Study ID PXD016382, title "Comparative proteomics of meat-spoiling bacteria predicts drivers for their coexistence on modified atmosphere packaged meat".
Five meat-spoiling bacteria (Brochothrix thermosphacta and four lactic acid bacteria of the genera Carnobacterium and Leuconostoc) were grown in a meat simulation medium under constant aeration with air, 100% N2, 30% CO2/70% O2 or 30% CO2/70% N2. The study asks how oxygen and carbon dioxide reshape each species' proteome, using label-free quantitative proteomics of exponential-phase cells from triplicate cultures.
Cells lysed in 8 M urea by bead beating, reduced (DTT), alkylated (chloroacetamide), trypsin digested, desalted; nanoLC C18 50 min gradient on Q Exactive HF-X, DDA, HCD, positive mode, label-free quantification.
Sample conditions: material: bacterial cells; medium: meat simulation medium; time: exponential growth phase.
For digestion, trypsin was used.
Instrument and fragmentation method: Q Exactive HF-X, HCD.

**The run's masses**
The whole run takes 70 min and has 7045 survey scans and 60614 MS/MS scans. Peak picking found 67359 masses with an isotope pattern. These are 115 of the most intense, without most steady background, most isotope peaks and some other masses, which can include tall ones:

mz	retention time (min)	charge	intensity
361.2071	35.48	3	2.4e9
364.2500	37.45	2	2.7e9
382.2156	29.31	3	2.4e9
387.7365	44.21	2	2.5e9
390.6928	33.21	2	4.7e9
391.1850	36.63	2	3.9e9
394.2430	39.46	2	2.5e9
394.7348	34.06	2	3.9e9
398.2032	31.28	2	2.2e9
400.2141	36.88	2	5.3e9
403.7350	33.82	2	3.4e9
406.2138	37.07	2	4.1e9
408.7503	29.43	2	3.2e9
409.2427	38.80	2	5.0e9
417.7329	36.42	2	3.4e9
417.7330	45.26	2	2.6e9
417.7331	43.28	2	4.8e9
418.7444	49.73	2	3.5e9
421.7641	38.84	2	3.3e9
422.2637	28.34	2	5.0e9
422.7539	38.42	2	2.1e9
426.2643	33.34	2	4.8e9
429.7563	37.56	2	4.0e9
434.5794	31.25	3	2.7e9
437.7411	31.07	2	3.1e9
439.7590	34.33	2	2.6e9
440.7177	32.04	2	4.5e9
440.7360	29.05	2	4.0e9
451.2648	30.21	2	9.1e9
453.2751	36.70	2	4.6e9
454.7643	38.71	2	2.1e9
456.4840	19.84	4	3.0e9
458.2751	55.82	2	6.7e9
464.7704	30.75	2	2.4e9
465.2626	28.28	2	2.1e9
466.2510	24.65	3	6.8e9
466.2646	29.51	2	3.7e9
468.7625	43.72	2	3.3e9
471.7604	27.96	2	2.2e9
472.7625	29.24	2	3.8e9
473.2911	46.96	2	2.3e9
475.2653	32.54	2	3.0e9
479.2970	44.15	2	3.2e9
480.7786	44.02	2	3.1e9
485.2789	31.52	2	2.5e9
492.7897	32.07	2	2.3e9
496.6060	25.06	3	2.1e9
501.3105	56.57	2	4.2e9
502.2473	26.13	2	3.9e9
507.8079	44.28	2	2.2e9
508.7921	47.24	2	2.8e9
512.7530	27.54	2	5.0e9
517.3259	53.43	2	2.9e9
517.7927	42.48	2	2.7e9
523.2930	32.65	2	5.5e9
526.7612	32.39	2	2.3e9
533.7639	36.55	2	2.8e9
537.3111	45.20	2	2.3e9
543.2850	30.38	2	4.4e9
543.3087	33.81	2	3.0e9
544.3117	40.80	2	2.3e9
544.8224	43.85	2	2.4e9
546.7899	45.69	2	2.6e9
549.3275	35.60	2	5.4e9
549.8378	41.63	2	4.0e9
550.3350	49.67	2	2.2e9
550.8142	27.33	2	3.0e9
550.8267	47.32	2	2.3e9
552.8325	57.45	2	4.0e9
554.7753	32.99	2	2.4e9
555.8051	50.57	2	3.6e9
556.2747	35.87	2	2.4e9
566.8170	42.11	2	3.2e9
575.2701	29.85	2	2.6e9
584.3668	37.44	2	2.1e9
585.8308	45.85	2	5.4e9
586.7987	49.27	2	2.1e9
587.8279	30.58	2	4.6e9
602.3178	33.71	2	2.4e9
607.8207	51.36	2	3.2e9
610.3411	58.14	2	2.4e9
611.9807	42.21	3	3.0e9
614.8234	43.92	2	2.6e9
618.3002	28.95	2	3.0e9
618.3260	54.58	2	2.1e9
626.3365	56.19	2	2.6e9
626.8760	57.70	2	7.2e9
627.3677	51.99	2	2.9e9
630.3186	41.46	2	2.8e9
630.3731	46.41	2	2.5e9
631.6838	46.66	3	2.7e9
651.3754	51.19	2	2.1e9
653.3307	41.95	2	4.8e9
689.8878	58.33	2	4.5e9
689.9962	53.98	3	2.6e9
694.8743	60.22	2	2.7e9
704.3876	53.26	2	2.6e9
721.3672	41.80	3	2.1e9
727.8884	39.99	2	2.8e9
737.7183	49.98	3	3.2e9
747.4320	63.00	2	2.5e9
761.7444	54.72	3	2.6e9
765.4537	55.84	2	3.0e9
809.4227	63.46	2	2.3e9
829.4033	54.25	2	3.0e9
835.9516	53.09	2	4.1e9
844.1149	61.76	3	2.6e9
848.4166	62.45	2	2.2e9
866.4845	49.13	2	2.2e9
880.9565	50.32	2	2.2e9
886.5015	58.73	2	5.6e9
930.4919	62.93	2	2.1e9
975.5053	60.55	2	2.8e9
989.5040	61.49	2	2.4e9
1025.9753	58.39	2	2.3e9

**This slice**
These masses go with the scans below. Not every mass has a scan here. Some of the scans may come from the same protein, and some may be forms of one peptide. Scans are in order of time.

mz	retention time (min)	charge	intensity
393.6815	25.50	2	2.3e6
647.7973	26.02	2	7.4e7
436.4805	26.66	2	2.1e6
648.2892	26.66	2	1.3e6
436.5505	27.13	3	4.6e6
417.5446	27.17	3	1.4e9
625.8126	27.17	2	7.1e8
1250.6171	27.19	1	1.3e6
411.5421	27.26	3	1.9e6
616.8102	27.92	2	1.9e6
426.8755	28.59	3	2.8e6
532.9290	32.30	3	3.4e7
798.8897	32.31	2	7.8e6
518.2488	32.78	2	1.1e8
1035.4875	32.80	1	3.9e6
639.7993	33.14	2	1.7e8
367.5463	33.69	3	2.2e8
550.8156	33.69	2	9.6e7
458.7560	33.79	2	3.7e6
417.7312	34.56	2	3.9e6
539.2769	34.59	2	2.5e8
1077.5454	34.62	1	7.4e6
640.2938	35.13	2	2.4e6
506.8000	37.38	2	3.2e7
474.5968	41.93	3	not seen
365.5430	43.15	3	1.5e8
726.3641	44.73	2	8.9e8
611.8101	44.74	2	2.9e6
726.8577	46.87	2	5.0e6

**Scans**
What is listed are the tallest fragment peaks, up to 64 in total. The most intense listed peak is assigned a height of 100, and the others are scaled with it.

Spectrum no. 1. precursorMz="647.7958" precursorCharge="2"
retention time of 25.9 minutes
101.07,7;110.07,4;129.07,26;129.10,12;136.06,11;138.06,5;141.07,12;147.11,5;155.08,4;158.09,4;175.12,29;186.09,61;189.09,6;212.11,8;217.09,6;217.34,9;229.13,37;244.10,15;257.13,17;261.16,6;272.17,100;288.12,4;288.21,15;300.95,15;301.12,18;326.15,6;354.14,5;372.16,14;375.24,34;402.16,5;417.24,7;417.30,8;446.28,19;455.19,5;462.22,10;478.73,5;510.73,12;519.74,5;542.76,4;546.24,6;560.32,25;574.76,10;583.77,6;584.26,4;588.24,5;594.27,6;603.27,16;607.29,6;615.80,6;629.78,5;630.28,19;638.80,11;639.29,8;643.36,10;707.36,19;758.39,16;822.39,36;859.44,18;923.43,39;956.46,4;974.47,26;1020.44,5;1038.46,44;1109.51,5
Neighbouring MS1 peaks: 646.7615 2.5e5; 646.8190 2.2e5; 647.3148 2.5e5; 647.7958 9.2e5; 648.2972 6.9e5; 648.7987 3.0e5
Fragment assignments:
  101.07 a2
  129.07 b2
  158.09 a3
  175.12 y1
  186.09 b3
  189.09 int. DT-CO
  217.09 int. DT
  229.13 a4
  244.10 int. GAD
  257.13 b4
  288.12 int. ADT
  288.21 y2
  301.12 int. GGAD
  354.14 b5-H2O
  372.16 b5
  375.24 y3
  446.28 y4
  455.19 b6-H2O
  462.22 y8++
  510.73 y9-H2O++
  519.74 y9++
  560.32 y5
  574.76 y11-H2O++
  583.77 y11++
  588.24 b7
  603.27 y12-H2O++
  638.80 precursor-H2O++
  639.29 precursor-NH3++
  643.36 y6-CH4SO
  707.36 y6
  758.39 y7-CH4SO
  822.39 y7
  859.44 y8-CH4SO
  923.43 y8
  974.47 y9-CH4SO
  1020.44 y9-H2O
  1038.46 y9
  1109.51 y10
Plausible peptides:
1) AGGADTDM(ox)NASLR - 99%
From: Probable transcriptional regulatory protein KIJ12_08415 (KIJ12_08415, A0A9Q3SZD8)

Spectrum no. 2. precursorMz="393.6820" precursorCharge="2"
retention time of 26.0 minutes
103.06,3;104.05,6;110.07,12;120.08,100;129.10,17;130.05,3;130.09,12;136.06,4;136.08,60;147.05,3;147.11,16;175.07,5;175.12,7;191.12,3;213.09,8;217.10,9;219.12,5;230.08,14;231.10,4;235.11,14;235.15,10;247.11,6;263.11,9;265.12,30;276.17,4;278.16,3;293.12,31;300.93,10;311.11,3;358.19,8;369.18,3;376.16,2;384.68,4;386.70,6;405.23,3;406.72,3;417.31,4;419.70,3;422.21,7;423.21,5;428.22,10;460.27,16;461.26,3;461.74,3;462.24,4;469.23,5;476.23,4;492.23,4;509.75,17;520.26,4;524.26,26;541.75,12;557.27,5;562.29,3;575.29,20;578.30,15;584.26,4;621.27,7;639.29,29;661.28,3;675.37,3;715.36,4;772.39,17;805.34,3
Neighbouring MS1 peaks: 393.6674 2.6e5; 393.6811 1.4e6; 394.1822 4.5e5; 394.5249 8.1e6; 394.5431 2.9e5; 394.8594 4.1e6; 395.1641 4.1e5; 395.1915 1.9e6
Fragment assignments:
  104.05 immonium M
  129.10 y1-H2O
  130.09 y1-NH3
  136.08 immonium Y
  147.11 y1
  278.16 y2
  384.68 precursor-H2O++
  422.21 y4
Plausible peptides:
1) NYSSGMK - 90%
From: ABC transporter ATP-binding protein (KII88_01450, A0AB35FXG7)

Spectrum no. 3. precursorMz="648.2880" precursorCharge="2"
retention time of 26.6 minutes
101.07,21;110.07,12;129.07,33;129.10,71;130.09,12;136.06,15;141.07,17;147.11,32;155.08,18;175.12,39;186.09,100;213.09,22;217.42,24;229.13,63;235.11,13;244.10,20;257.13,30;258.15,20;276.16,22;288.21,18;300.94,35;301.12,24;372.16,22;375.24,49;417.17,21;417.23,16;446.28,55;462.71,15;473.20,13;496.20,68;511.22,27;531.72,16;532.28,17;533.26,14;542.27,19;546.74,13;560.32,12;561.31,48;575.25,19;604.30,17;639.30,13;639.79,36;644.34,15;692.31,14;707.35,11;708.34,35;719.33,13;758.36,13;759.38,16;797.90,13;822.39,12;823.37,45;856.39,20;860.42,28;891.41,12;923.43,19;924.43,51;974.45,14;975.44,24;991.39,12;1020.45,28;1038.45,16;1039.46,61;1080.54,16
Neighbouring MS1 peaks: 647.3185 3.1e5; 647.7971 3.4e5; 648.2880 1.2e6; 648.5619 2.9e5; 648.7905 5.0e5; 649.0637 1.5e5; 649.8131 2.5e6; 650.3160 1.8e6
Relative to scan 1, the neutral mass is about 0.98 Da heavier. Shared peaks include scan 1's b2, b3, b4, b5, y1, y2, y3 and y4. Moved by the same mass, divided by the ion's charge: that scan's y5 to 561.31, y6 to 708.34, y7 to 823.37, y8 to 924.43, y8++ to 462.71.
Fragment assignments:
  101.07 a2
  129.07 b2
  175.12 y1
  186.09 b3
  229.13 a4
  244.10 int. GAD
  257.13 b4
  288.21 y2
  301.12 int. GGAD
  372.16 b5
  375.24 y3
  446.28 y4
  462.71 y8++
  473.20 b6
  511.22 y9-H2O++
  546.74 y10-H2O++
  561.31 y5
  575.25 y11-H2O++
  644.34 y6-CH4SO
  708.34 y6
  759.38 y7-CH4SO
  823.37 y7
  860.42 y8-CH4SO
  924.43 y8
  975.44 y9-CH4SO
  1039.46 y9
Plausible peptides:
1) AGGADTDM(ox)N(deam)ASLR - 98%
From: Probable transcriptional regulatory protein KIJ12_08415 (KIJ12_08415, A0A9Q3SZD8)

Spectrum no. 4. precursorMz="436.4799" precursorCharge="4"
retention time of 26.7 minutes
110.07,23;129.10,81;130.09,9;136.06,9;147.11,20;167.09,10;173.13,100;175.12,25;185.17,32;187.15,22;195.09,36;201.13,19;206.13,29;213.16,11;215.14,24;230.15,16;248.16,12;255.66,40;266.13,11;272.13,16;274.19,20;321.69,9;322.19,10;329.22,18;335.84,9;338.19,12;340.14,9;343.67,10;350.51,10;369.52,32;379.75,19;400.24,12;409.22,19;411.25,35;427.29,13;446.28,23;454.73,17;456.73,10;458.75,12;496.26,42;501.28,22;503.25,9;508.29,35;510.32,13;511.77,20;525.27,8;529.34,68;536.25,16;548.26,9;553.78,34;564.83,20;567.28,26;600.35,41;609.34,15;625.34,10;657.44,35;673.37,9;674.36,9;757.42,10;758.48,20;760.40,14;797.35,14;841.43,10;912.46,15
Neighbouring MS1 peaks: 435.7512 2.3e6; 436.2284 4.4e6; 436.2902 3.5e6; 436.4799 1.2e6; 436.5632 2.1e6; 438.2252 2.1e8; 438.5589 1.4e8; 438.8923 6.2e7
Fragment assignments:
  110.07 immonium H
  175.12 y1
  335.84 b8+++
  338.19 y2
  409.22 y3
  454.73 b7++
  496.26 y4
  503.25 b8++
  567.28 b9++
  609.34 y5
Plausible peptides:
1) KQHDRNEPQLSAYR picked at isotope +1 - 90%
From: Small ribosomal subunit protein bS20 (rpsT, A0A9Q3SU97)

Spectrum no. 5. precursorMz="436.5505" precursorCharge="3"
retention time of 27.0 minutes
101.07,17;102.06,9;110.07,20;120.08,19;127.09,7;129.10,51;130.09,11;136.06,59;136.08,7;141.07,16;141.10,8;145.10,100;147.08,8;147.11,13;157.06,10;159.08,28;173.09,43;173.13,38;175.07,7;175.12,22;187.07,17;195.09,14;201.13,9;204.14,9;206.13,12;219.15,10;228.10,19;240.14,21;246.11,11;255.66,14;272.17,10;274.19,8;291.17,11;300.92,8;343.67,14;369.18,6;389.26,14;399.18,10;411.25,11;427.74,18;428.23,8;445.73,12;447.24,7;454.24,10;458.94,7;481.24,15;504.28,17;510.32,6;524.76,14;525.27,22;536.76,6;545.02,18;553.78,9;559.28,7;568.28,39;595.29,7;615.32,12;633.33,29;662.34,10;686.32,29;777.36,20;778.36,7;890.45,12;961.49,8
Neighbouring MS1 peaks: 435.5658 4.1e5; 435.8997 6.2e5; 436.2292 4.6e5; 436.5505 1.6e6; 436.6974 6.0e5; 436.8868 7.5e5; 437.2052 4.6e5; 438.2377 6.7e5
Fragment assignments: no assignments
Plausible peptides: unidentified

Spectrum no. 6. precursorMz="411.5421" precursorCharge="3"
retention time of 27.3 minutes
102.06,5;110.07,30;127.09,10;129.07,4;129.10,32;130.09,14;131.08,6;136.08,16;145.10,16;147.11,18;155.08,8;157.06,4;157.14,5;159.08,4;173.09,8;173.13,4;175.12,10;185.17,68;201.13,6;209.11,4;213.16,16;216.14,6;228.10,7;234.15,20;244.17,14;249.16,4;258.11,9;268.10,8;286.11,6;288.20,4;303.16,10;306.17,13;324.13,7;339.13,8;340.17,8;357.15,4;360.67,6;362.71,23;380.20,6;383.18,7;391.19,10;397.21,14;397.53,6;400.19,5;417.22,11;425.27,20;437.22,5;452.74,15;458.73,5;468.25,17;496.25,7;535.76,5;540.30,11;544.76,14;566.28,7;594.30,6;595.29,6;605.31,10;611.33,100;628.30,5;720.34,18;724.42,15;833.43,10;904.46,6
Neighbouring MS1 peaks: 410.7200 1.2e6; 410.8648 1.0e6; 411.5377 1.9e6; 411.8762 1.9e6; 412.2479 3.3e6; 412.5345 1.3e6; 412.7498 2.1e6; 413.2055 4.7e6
Fragment assignments:
  110.07 immonium H
  129.10 y1-H2O
  130.09 y1-NH3
  136.08 immonium Y
  145.10 a2
  147.11 y1
  155.08 b2-H2O
  173.09 b2
  216.14 y2-H2O
  228.10 int. AS(-h2o)S
  234.15 y2
  303.16 y5++
  324.13 int. DHA
  360.67 y6++
  383.18 b8++
  397.21 y3
  400.19 b5
  417.22 y7++
  437.22 int. AIDH
  452.74 y8++
  468.25 y4
  496.25 y9++
  566.28 y11++
  605.31 y5
  628.30 b7
  720.34 y6
  833.43 y7
  904.46 y8
Plausible peptides:
1) TAS(-h2o)SAIDHAYSK - 75%
2) TASS(-h2o)AIDHAYSK - 10%
3) T(-h2o)ASSAIDHAYSK - 5%
From: Small ribosomal subunit protein bS20 (rpsT, A0A9Q3SU97)

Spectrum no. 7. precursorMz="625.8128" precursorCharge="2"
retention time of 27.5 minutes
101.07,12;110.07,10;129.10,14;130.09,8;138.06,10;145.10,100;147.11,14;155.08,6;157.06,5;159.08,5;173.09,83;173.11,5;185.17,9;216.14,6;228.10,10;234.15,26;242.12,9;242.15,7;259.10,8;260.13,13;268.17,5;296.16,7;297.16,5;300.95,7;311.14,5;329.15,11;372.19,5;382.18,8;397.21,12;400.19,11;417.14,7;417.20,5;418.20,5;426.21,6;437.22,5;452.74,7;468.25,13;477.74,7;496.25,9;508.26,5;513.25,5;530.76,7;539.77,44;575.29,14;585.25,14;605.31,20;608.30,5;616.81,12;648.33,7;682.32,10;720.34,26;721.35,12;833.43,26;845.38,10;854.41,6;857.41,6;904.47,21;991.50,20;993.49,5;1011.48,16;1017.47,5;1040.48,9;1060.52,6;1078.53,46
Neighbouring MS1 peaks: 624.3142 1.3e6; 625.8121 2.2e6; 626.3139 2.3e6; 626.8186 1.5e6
Fragment assignments:
  110.07 immonium H
  129.10 y1-H2O
  130.09 y1-NH3
  145.10 a2
  147.11 y1
  155.08 b2-H2O
  159.08 int. AS
  173.09 b2
  216.14 y2-H2O
  234.15 y2
  242.12 b3-H2O
  260.13 b3
  329.15 b4-H2O
  397.21 y3
  400.19 b5-H2O
  418.20 b5
  437.22 int. AIDH
  452.74 y8++
  468.25 y4
  496.25 y9++
  530.76 y10-H2O++
  539.77 y10++
  575.29 y11++
  605.31 y5
  616.81 precursor-H2O++
  720.34 y6
  833.43 y7
  854.41 b9
  904.47 y8
  991.50 y9
  1017.47 b10
  1060.52 y10-H2O
  1078.53 y10
Plausible peptides:
1) TASSAIDHAYSK - 99%
From: Small ribosomal subunit protein bS20 (rpsT, A0A9Q3SU97)

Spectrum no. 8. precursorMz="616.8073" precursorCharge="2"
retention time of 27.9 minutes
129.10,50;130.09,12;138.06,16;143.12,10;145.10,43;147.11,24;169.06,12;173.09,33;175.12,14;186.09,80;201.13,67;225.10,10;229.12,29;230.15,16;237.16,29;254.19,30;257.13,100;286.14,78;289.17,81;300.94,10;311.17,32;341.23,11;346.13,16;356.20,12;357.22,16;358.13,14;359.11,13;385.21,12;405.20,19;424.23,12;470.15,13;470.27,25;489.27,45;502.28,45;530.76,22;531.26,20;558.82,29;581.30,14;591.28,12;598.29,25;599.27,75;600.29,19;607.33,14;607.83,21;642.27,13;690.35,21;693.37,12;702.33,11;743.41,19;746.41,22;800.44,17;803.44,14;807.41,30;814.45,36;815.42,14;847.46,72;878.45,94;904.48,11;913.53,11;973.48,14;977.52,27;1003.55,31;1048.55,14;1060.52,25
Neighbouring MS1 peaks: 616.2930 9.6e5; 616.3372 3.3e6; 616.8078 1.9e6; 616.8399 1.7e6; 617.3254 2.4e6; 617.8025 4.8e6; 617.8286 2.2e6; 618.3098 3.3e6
Fragment assignments:
  129.10 y1-H2O
  130.09 y1-NH3
  145.10 a2
  147.11 y1
  173.09 b2
  530.76 y10++
  702.33 y6
  815.42 y7
  973.48 y9
  1060.52 y10
Plausible peptides:
1) TASSAID(-h2o)HAYSK - 25%
2) TASSAIDHAYS(-h2o)K - 15%
From: Small ribosomal subunit protein bS20 (rpsT, A0A9Q3SU97), if the peptide is right

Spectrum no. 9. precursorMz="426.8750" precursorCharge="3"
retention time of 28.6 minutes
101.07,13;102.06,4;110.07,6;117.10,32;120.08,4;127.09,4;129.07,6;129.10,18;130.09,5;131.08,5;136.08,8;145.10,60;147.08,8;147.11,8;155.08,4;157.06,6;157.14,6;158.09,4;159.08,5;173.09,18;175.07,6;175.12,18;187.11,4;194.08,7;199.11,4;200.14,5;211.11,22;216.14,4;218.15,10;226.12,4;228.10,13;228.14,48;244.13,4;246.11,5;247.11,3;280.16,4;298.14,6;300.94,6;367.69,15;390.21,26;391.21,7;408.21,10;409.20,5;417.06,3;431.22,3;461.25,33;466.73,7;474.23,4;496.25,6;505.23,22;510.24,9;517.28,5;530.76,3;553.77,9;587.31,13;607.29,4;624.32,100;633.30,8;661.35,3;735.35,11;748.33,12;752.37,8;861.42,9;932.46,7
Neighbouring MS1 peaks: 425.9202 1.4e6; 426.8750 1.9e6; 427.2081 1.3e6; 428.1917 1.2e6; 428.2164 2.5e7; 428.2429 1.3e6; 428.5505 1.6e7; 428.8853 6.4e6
Against scan 7, the neutral mass is about 27.99 Da heavier. Recurring here: that scan's b2 and y1. Shifted by that mass: that scan's y4 to 496.25, y5 to 633.30, y6 to 748.33, y7 to 861.42, y8 to 932.46.
Fragment assignments:
  110.07 immonium H
  129.10 y1-H2O
  130.09 y1-NH3
  136.08 immonium Y
  145.10 a2
  147.11 y1
  155.08 b2-H2O
  173.09 b2
  228.10 int. ASS-H2O
  244.13 y2-H2O
  246.11 int. ASS
  431.22 y7++
  466.73 y8++
  496.25 y4
  510.24 y9++
  553.77 y10++
  633.30 y5
  748.33 y6
  861.42 y7
  932.46 y8
Plausible peptides:
1) TASSAIDHAYS(fo)K - 85%
From: Small ribosomal subunit protein bS20 (rpsT, A0A9Q3SU97)

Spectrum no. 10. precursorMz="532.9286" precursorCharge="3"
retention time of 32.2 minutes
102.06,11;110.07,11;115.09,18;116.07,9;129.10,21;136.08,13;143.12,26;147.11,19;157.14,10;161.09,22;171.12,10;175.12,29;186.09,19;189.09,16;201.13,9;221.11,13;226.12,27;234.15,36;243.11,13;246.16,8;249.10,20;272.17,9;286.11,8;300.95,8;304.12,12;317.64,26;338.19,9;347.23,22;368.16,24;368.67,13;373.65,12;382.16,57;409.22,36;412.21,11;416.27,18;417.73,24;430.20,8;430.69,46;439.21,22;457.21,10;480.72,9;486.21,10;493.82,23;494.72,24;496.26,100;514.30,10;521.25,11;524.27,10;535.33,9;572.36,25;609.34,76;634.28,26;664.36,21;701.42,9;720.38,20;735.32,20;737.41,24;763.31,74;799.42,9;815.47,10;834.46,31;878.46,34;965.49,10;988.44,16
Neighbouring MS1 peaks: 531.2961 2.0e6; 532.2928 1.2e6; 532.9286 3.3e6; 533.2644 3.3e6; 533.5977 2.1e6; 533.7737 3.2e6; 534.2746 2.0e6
Fragment assignments:
  102.06 immonium E
  110.07 immonium H
  136.08 immonium Y
  175.12 y1
  201.13 int. LS
  221.11 a2
  226.12 int. PQ
  249.10 b2
  317.64 b5++
  338.19 y2
  373.65 b6-NH3++
  382.16 b6++
  409.22 y3
  417.73 y7++
  430.69 b7++
  486.21 b8-NH3++
  494.72 b8++
  496.26 y4
  609.34 y5
  634.28 b5
  720.38 y6-NH3
  737.41 y6
  834.46 y7
  988.44 b8
Plausible peptides:
1) (pyro)-QHDRNEPQLSAYR - 99%
From: Small ribosomal subunit protein bS20 (rpsT, A0A9Q3SU97)

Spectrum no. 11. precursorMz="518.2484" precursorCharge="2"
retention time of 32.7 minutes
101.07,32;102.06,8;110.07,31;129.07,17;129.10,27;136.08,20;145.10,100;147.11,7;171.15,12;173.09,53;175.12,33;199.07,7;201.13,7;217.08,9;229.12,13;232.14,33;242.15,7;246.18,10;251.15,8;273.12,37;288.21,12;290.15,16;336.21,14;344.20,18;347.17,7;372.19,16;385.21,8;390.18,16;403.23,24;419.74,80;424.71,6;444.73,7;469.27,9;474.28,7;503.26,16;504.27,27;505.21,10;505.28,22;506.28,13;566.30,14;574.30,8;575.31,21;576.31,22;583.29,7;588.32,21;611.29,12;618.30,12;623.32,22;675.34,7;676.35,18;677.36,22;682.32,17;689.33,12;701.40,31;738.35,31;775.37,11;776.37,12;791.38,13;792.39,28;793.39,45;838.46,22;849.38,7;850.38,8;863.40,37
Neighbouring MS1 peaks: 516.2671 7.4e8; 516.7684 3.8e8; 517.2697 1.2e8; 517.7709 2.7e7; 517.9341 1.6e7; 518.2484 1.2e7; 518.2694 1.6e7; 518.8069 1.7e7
Against scan 7, this peptide measures about 215.13 Da lighter. Recurring here: that scan's b2. Moved by the same mass: scan 7's y5 to 390.18 (y3 here), y6 to 505.21 (y4 here), y7 to 618.30 (y5 here), y8 to 689.33 (y6 here), y9 to 776.37 (y7 here).
Fragment assignments:
  110.07 immonium H
  136.08 immonium Y
  145.10 a2
  173.09 b2
  390.18 y3
  505.21 y4
  618.30 y5
  689.33 y6
  776.37 y7
  863.40 y8
Plausible peptides:
1) TASSAIDHAY - 99%
From: Small ribosomal subunit protein bS20 (rpsT, A0A9Q3SU97)

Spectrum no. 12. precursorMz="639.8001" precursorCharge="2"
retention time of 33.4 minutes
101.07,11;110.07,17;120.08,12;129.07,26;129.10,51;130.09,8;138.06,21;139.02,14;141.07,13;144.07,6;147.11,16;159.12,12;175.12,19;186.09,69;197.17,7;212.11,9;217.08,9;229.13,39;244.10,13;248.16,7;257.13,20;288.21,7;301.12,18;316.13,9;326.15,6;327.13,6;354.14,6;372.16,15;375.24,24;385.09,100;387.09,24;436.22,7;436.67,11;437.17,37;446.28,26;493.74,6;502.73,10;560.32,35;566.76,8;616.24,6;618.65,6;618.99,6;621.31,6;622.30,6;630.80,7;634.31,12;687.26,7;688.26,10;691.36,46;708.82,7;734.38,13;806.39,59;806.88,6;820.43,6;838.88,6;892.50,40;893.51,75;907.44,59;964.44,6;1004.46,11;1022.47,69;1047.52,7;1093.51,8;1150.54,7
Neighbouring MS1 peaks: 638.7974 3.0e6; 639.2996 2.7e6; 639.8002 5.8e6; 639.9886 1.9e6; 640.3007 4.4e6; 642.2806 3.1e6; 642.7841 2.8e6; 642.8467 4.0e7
Against scan 1, the neutral mass is about 15.99 Da lighter. Shared peaks include scan 1's b3, b4, b5, y1, y2, y3, y4 and y5. Shifted by that mass: scan 1's y6 to 691.36, y7 to 806.39, y8 to 907.44, y9 to 1022.47, y10 to 1093.51.
Fragment assignments:
  101.07 a2
  129.07 b2
  175.12 y1
  186.09 b3
  217.08 int. DT
  229.13 a4
  244.10 int. GAD
  257.13 b4
  288.21 y2
  301.12 int. GGAD
  354.14 b5-H2O
  372.16 b5
  375.24 y3
  446.28 y4
  502.73 y9-H2O++
  560.32 y5
  566.76 y11-H2O++
  630.80 precursor-H2O++
  691.36 y6
  806.39 y7
  907.44 y8
  1004.46 y9-H2O
  1022.47 y9
  1093.51 y10
  1150.54 y11
Plausible peptides:
1) AGGADTDMNASLR - 99%
From: Probable transcriptional regulatory protein KIJ12_08415 (KIJ12_08415, A0A9Q3SZD8)

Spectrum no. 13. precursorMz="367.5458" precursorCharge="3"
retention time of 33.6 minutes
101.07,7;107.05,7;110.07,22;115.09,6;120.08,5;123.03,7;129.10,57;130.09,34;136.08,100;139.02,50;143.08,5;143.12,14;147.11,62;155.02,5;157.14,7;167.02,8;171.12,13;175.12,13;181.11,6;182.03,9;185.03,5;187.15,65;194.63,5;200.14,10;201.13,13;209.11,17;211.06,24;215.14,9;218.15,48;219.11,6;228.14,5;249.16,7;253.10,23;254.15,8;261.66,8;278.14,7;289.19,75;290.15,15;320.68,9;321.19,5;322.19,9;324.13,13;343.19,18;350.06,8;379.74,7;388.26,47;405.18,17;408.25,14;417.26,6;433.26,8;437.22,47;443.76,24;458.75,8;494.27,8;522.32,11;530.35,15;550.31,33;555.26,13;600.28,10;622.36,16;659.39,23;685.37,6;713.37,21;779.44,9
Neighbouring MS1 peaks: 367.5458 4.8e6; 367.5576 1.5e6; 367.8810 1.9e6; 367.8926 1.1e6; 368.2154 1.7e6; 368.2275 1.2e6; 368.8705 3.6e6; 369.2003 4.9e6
Fragment assignments:
  110.07 immonium H
  115.09 int. AA-CO
  129.10 y1-H2O
  130.09 y1-NH3
  136.08 immonium Y
  143.08 int. AA
  143.12 int. VA-CO
  147.11 y1
  157.14 a2
  171.12 int. VA
  181.11 int. AH-CO
  194.63 y4++
  200.14 y2-H2O
  201.13 y2-NH3
  209.11 int. AH
  218.15 y2
  219.11 b4++
  253.10 int. HD
  289.19 y3
  322.19 b3
  324.13 int. AHD
  388.26 y4
  437.22 b4
  458.75 y8++
  494.27 y9++
  550.31 b5
  685.37 a6
  713.37 b6
  779.44 y7
Plausible peptides:
1) LAHDLYVAAK - 99%
From: Probable transcriptional regulatory protein KIJ12_08415 (KIJ12_08415, A0A9Q3SZD8)

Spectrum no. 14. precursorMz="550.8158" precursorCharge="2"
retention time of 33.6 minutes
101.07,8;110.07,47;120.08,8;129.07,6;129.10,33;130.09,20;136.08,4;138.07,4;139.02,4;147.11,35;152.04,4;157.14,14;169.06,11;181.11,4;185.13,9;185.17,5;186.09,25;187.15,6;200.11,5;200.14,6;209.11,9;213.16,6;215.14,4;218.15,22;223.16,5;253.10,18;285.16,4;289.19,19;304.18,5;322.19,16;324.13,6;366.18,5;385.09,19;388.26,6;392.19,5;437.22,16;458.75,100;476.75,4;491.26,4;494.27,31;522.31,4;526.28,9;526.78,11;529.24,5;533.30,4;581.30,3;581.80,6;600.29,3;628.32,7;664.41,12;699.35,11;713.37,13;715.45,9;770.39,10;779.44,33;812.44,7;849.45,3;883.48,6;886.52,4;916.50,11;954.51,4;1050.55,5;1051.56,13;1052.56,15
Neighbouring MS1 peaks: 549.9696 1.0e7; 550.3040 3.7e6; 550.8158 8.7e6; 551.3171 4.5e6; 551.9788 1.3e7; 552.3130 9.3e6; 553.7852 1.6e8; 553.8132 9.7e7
Same neutral mass as scan 13, at another charge and at about the same time. Recurring here: scan 13's b6, y1, y2, y3, y4, y7, y8++ and y9++.
Fragment assignments:
  110.07 immonium H
  129.10 y1-H2O
  130.09 y1-NH3
  136.08 immonium Y
  147.11 y1
  157.14 a2
  181.11 int. AH-CO
  185.13 b2
  200.14 y2-H2O
  209.11 int. AH
  218.15 y2
  253.10 int. HD
  289.19 y3
  304.18 b3-H2O
  322.19 b3
  324.13 int. AHD
  366.18 int. HDL
  388.26 y4
  392.19 int. DLY
  437.22 b4
  458.75 y8++
  491.26 int. DLYV
  494.27 y9++
  529.24 int. HDLY
  664.41 y6
  713.37 b6
  779.44 y7
  812.44 b7
  883.48 b8
  916.50 y8
  954.51 b9
Plausible peptides:
1) LAHDLYVAAK - 99%
From: Probable transcriptional regulatory protein KIJ12_08415 (KIJ12_08415, A0A9Q3SZD8)

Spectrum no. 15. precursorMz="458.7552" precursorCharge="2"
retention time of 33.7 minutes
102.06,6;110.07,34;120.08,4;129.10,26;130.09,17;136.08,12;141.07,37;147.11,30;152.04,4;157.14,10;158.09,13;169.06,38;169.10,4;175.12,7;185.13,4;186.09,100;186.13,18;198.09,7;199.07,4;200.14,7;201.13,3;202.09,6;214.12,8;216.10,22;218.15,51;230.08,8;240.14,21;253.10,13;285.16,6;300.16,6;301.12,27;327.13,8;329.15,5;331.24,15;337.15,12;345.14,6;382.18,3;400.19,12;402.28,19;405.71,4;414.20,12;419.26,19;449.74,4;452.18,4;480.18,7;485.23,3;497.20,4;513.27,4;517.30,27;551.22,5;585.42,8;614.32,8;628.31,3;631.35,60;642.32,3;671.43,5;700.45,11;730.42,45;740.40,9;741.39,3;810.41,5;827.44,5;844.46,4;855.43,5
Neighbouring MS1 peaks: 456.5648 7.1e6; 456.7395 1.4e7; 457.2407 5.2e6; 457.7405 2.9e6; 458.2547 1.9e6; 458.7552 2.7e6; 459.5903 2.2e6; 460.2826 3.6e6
Relative to scan 13, the neutral mass is about 184.12 Da lighter. Shared peaks include that scan's y1 and y2. Shifted by that mass: that scan's b4 to 253.10 (b2 here).
Fragment assignments:
  110.07 immonium H
  129.10 y1-H2O
  130.09 y1-NH3
  136.08 immonium Y
  147.11 y1
  201.13 y2-NH3
  218.15 y2
  253.10 b2
  449.74 precursor-H2O++
  628.31 b5
Plausible peptides:
1) HDLYVAAK - 95%
From: Probable transcriptional regulatory protein KIJ12_08415 (KIJ12_08415, A0A9Q3SZD8)

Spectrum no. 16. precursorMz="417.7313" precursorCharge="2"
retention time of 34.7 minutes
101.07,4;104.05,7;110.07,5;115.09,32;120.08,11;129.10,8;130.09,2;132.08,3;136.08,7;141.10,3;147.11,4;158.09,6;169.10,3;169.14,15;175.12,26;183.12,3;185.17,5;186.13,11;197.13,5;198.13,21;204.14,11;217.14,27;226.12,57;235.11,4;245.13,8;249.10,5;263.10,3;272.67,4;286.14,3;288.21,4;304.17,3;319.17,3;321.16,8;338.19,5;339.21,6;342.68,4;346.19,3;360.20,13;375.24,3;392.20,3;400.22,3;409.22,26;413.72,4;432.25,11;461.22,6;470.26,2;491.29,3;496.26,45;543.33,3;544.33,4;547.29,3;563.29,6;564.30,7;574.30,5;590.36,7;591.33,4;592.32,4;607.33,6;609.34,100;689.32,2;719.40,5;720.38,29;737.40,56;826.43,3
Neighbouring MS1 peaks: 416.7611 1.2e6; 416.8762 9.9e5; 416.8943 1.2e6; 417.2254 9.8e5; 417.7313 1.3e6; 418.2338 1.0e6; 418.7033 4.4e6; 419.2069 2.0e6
Relative to scan 10, this peptide measures about 762.32 Da lighter. Recurring here: scan 10's y1, y2, y3, y4, y5 and y6. Shifted by that mass: that scan's b8 to 226.12 (b2 here).
Fragment assignments:
  101.07 immonium Q
  136.08 immonium Y
  158.09 y1-NH3
  175.12 y1
  198.13 a2
  226.12 b2
  235.11 int. AY
  321.16 y2-NH3
  338.19 y2
  339.21 b3
  360.20 y6-H2O++
  392.20 y3-NH3
  409.22 y3
  496.26 y4
  591.33 y5-H2O
  592.32 y5-NH3
  609.34 y5
  719.40 y6-H2O
  720.38 y6-NH3
  737.40 y6
Plausible peptides:
1) PQLSAYR - 99%
From: Small ribosomal subunit protein bS20 (rpsT, A0A9Q3SU97)

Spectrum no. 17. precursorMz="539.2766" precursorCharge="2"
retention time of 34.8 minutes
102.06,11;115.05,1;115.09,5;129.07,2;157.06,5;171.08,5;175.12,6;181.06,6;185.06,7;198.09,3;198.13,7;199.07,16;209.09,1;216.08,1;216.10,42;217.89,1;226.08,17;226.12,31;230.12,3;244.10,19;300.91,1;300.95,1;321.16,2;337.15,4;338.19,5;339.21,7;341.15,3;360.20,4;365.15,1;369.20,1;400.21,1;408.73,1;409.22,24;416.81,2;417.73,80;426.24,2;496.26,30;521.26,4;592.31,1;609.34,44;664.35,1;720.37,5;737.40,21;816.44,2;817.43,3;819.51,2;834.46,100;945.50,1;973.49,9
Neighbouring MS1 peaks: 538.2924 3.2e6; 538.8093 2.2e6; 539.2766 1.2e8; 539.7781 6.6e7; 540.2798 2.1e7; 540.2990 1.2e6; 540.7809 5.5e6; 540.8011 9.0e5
Against scan 16, the neutral mass is about 243.09 Da heavier. Recurring here: scan 16's y1, y2, y3, y4, y5 and y6.
Fragment assignments:
  102.06 immonium E
  175.12 y1
  198.13 int. PQ-CO
  216.10 a2
  226.08 b2-H2O
  226.12 int. PQ
  244.10 b2
  321.16 y2-NH3
  338.19 y2
  339.21 int. PQL
  341.15 b3
  360.20 y6-H2O++
  369.20 y6++
  408.73 y7-H2O++
  409.22 y3
  417.73 y7++
  426.24 int. PQLS
  496.26 y4
  592.31 y5-NH3
  609.34 y5
  720.37 y6-NH3
  737.40 y6
  816.44 y7-H2O
  817.43 y7-NH3
  834.46 y7
Plausible peptides:
1) NEPQLSAYR - 99%
From: Small ribosomal subunit protein bS20 (rpsT, A0A9Q3SU97)

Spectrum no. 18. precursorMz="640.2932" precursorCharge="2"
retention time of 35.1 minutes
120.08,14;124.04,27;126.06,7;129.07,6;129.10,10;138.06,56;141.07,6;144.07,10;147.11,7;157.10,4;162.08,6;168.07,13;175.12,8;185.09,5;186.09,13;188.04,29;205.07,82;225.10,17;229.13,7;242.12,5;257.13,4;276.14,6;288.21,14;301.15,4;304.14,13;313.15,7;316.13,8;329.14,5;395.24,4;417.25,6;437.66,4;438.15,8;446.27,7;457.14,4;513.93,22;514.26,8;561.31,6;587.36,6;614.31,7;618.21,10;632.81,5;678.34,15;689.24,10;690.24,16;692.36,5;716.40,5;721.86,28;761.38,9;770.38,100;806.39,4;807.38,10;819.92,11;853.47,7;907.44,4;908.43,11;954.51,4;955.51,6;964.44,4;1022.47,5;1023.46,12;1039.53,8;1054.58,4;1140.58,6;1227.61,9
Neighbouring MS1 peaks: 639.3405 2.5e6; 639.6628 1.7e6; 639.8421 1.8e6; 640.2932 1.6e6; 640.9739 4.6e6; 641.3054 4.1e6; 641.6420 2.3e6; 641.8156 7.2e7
Relative to scan 12, this peptide measures about 0.99 Da heavier. The peaks in common include scan 12's b2, b3, b4, y1, y2 and y4. Shifted by that mass: scan 12's y5 to 561.31, y6 to 692.36, y7 to 807.38, y8 to 908.43, y9 to 1023.46.
Fragment assignments:
  129.07 b2
  175.12 y1
  186.09 b3
  229.13 a4
  257.13 b4
  288.21 y2
  446.27 y4
  561.31 y5
  692.36 y6
  807.38 y7
  908.43 y8
  1023.46 y9
Plausible peptides:
1) AGGADTDMN(deam)ASLR - 90%
From: Probable transcriptional regulatory protein KIJ12_08415 (KIJ12_08415, A0A9Q3SZD8)

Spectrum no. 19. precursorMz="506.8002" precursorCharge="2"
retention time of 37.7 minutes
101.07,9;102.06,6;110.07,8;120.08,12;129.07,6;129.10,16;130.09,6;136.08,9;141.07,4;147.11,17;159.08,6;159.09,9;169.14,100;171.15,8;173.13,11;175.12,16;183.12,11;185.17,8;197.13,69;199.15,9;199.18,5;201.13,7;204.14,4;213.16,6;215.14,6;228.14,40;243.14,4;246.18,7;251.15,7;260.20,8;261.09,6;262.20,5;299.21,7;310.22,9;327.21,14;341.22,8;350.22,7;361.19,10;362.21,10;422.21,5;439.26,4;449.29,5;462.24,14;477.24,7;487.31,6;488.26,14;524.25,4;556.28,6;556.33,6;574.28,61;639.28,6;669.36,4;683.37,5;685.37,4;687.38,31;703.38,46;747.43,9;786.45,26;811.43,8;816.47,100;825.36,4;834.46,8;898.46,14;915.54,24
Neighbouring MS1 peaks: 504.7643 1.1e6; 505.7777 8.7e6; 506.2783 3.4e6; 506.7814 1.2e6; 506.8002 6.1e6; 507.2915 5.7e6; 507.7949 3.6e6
Fragment assignments:
  101.07 immonium Q
  102.06 immonium E
  141.07 int. SA-H2O
  159.08 int. SA
  169.14 a2
  175.12 y1
  185.17 int. VI-CO
  197.13 b2
  213.16 int. VI
  215.14 int. IE-CO
  243.14 int. IE
  310.22 b3
  439.26 b4
  487.31 y4
  556.33 y5-H2O
  685.37 y6-H2O
  703.38 y6
  816.47 y7
  915.54 y8
Plausible peptides:
1) PVIESAIQR - 99%
From: Small ribosomal subunit protein bS20 (rpsT, A0A9Q3SU97)

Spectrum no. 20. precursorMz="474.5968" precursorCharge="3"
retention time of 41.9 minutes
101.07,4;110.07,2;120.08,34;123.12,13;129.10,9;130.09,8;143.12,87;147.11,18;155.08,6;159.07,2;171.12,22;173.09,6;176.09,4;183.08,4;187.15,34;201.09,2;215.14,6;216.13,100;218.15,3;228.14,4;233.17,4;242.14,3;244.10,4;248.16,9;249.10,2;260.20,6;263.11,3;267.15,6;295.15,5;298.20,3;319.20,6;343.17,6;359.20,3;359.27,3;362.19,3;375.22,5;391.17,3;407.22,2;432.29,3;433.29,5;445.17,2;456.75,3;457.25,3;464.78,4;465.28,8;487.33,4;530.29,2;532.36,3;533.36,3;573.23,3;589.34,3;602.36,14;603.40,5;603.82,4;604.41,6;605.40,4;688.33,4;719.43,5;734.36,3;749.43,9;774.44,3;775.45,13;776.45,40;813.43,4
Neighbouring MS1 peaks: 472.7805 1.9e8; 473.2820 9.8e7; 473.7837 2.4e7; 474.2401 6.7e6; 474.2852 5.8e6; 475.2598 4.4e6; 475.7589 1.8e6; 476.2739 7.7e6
Fragment assignments:
  101.07 immonium Q
  110.07 immonium H
  120.08 immonium F
  129.10 y1-H2O
  130.09 y1-NH3
  147.11 y1
  187.15 a2
  215.14 b2
  407.22 y8++
  456.75 y9++
  457.25 y9++ 13C
  530.29 y10++
  589.34 y6
  603.82 y11++
  813.43 y8
Plausible peptides:
1) TIFFVSHSAGQVK picked at isotope +1 - 85%
From: ABC transporter ATP-binding protein (KII88_01450, A0AB35FXG7)

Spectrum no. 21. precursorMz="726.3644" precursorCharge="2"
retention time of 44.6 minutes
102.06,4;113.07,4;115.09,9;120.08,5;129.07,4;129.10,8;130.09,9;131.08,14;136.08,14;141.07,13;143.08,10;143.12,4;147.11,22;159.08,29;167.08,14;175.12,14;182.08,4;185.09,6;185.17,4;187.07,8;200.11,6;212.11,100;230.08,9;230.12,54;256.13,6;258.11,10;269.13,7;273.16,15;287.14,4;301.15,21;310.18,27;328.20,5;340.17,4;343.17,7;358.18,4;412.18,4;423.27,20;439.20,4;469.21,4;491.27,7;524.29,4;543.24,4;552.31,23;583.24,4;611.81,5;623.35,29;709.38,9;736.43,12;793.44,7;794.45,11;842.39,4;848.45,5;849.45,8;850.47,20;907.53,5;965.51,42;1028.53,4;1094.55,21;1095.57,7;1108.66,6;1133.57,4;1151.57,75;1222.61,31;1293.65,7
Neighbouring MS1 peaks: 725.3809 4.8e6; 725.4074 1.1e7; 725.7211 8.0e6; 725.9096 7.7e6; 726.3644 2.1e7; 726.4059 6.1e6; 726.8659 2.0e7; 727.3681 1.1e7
Fragment assignments:
  102.06 immonium E
  115.09 int. AA-CO
  129.07 int. AG
  129.10 y1-H2O
  130.09 y1-NH3
  131.08 a2
  136.08 immonium Y
  141.07 b2-H2O
  143.08 int. AA
  147.11 y1
  159.08 b2
  187.07 int. GE
  200.11 int. AAG
  212.11 b3-H2O
  230.08 int. DN
  230.12 b3
  258.11 int. AGE
  273.16 a4
  287.14 int. SAAG
  301.15 b4
  310.18 y2
  340.17 b5-H2O
  343.17 int. DNL
  358.18 b5
  423.27 y3
  469.21 b6-H2O
  552.31 y4
  611.81 y11++
  623.35 y5
  736.43 y6
  850.47 y7
  965.51 y8
  1094.55 y9
  1133.57 y10-H2O
  1151.57 y10
  1222.61 y11
  1293.65 y12
Plausible peptides:
1) ASAAGEDNLAELYK - 99%
From: Small ribosomal subunit protein bS20 (rpsT, A0A9Q3SU97)

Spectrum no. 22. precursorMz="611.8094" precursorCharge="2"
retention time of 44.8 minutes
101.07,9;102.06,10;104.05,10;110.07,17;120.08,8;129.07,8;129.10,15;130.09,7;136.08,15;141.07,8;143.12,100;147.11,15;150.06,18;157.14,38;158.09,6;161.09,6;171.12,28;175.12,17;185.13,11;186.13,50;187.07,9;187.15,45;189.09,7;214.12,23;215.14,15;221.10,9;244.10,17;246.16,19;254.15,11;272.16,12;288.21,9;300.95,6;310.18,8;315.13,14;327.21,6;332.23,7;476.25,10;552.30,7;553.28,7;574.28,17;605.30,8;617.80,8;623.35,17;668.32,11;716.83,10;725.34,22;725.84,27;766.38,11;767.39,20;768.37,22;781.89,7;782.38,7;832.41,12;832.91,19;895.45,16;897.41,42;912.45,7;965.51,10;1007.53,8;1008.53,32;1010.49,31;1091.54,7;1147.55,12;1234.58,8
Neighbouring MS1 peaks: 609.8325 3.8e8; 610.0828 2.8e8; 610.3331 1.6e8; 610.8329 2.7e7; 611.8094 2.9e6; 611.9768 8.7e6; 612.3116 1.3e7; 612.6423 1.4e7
Compared with scan 21, the neutral mass is about 229.11 Da lighter. Shared peaks include that scan's y1, y2, y5 and y8. Moved by the same mass: scan 21's b5 to 129.07 (b2 here).
Fragment assignments:
  101.07 a2
  102.06 immonium E
  129.07 b2
  129.10 y1-H2O
  130.09 y1-NH3
  136.08 immonium Y
  147.11 y1
  310.18 y2
  623.35 y5
  965.51 y8
Plausible peptides:
1) AGEDNLAELYK - 90%
From: Small ribosomal subunit protein bS20 (rpsT, A0A9Q3SU97)

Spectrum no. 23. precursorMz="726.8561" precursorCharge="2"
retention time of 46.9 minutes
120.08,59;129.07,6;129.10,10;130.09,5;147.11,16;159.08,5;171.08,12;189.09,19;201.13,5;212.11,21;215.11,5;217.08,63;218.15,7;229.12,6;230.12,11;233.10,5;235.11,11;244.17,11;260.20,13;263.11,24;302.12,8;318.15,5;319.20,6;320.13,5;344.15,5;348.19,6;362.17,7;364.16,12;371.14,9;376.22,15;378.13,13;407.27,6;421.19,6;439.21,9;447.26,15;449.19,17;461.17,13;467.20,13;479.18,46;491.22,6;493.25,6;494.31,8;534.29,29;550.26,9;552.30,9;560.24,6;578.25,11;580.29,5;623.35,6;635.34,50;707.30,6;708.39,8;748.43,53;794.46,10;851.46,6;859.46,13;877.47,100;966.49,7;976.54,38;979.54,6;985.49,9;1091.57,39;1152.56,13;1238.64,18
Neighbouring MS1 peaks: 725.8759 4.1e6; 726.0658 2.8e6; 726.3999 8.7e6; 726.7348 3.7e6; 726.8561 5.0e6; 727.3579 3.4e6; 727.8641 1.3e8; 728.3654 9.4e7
Against scan 21, the neutral mass is about 0.98 Da heavier. Shared peaks include that scan's b2, b3, y1 and y5. Shifted by that mass: that scan's y7 to 851.46, y8 to 966.49, y10 to 1152.56.
Fragment assignments:
  129.10 y1-H2O
  130.09 y1-NH3
  147.11 y1
  159.08 b2
  212.11 b3-H2O
  230.12 b3
  534.29 y4-H2O
  623.35 y5
  851.46 y7
  966.49 y8
  1152.56 y10
Plausible peptides:
1) ASAAGEDN(deam)LAELYK - 85%
From: Small ribosomal subunit protein bS20 (rpsT, A0A9Q3SU97)

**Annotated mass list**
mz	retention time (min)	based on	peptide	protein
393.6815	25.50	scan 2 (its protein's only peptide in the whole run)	NYSSGMK	ABC transporter ATP-binding protein (A0AB35FXG7) (rests on one peptide)
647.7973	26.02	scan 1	AGGADTDM(ox)NASLR	Probable transcriptional regulatory protein KIJ12_08415 (A0A9Q3SZD8)
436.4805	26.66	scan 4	KQHDRNEPQLSAYR picked at isotope +1	rpsT
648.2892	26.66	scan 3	AGGADTDM(ox)N(deam)ASLR	Probable transcriptional regulatory protein KIJ12_08415 (A0A9Q3SZD8)
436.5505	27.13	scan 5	not assigned	-
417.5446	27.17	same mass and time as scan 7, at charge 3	TASSAIDHAYSK	rpsT
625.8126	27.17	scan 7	TASSAIDHAYSK	rpsT
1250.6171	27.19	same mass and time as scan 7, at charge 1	TASSAIDHAYSK	rpsT
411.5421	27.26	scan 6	TAS(-h2o)SAIDHAYSK (site uncertain)	rpsT
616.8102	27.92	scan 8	TASSAID(-h2o)HAYSK (only a guess)	rpsT, if the peptide is right
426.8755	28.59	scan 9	TASSAIDHAYS(fo)K	rpsT
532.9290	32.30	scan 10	(pyro)-QHDRNEPQLSAYR	rpsT
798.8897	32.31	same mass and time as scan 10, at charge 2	(pyro)-QHDRNEPQLSAYR	rpsT
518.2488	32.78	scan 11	TASSAIDHAY	rpsT
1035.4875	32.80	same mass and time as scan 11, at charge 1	TASSAIDHAY	rpsT
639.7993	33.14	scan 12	AGGADTDMNASLR	Probable transcriptional regulatory protein KIJ12_08415 (A0A9Q3SZD8)
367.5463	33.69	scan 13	LAHDLYVAAK	Probable transcriptional regulatory protein KIJ12_08415 (A0A9Q3SZD8)
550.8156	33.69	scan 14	LAHDLYVAAK	Probable transcriptional regulatory protein KIJ12_08415 (A0A9Q3SZD8)
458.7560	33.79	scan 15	HDLYVAAK	Probable transcriptional regulatory protein KIJ12_08415 (A0A9Q3SZD8)
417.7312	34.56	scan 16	PQLSAYR	rpsT
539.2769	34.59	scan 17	NEPQLSAYR	rpsT
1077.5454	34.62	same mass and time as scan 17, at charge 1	NEPQLSAYR	rpsT
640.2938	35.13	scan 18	AGGADTDMN(deam)ASLR	Probable transcriptional regulatory protein KIJ12_08415 (A0A9Q3SZD8)
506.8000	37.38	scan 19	PVIESAIQR	rpsT
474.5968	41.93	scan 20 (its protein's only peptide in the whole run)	TIFFVSHSAGQVK picked at isotope +1	ABC transporter ATP-binding protein (A0AB35FXG7) (rests on one peptide)
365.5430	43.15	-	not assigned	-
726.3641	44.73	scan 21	ASAAGEDNLAELYK	rpsT
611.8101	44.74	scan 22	AGEDNLAELYK	rpsT
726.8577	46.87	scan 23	ASAAGEDN(deam)LAELYK	rpsT

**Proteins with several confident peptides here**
- Scans 1, 3, 12, 13, 14, 15 and 18: 3 peptides of Probable transcriptional regulatory protein KIJ12_08415 (KIJ12_08415, A0A9Q3SZD8). These scans cover residues 28-50 of its 240 residues.
- Scans 2 and 20: 2 peptides of ABC transporter ATP-binding protein (KII88_01450, A0AB35FXG7). These scans cover residues 147-153 and 199-211 of its 498 residues.
- Scans 4, 6, 7, 9, 10, 11, 16, 17, 19, 21, 22 and 23: 9 peptides of Small ribosomal subunit protein bS20 (rpsT, A0A9Q3SU97). These scans cover residues 2-10, 16-29 and 38-63 of its 83 residues. Scan 8 may belong here too.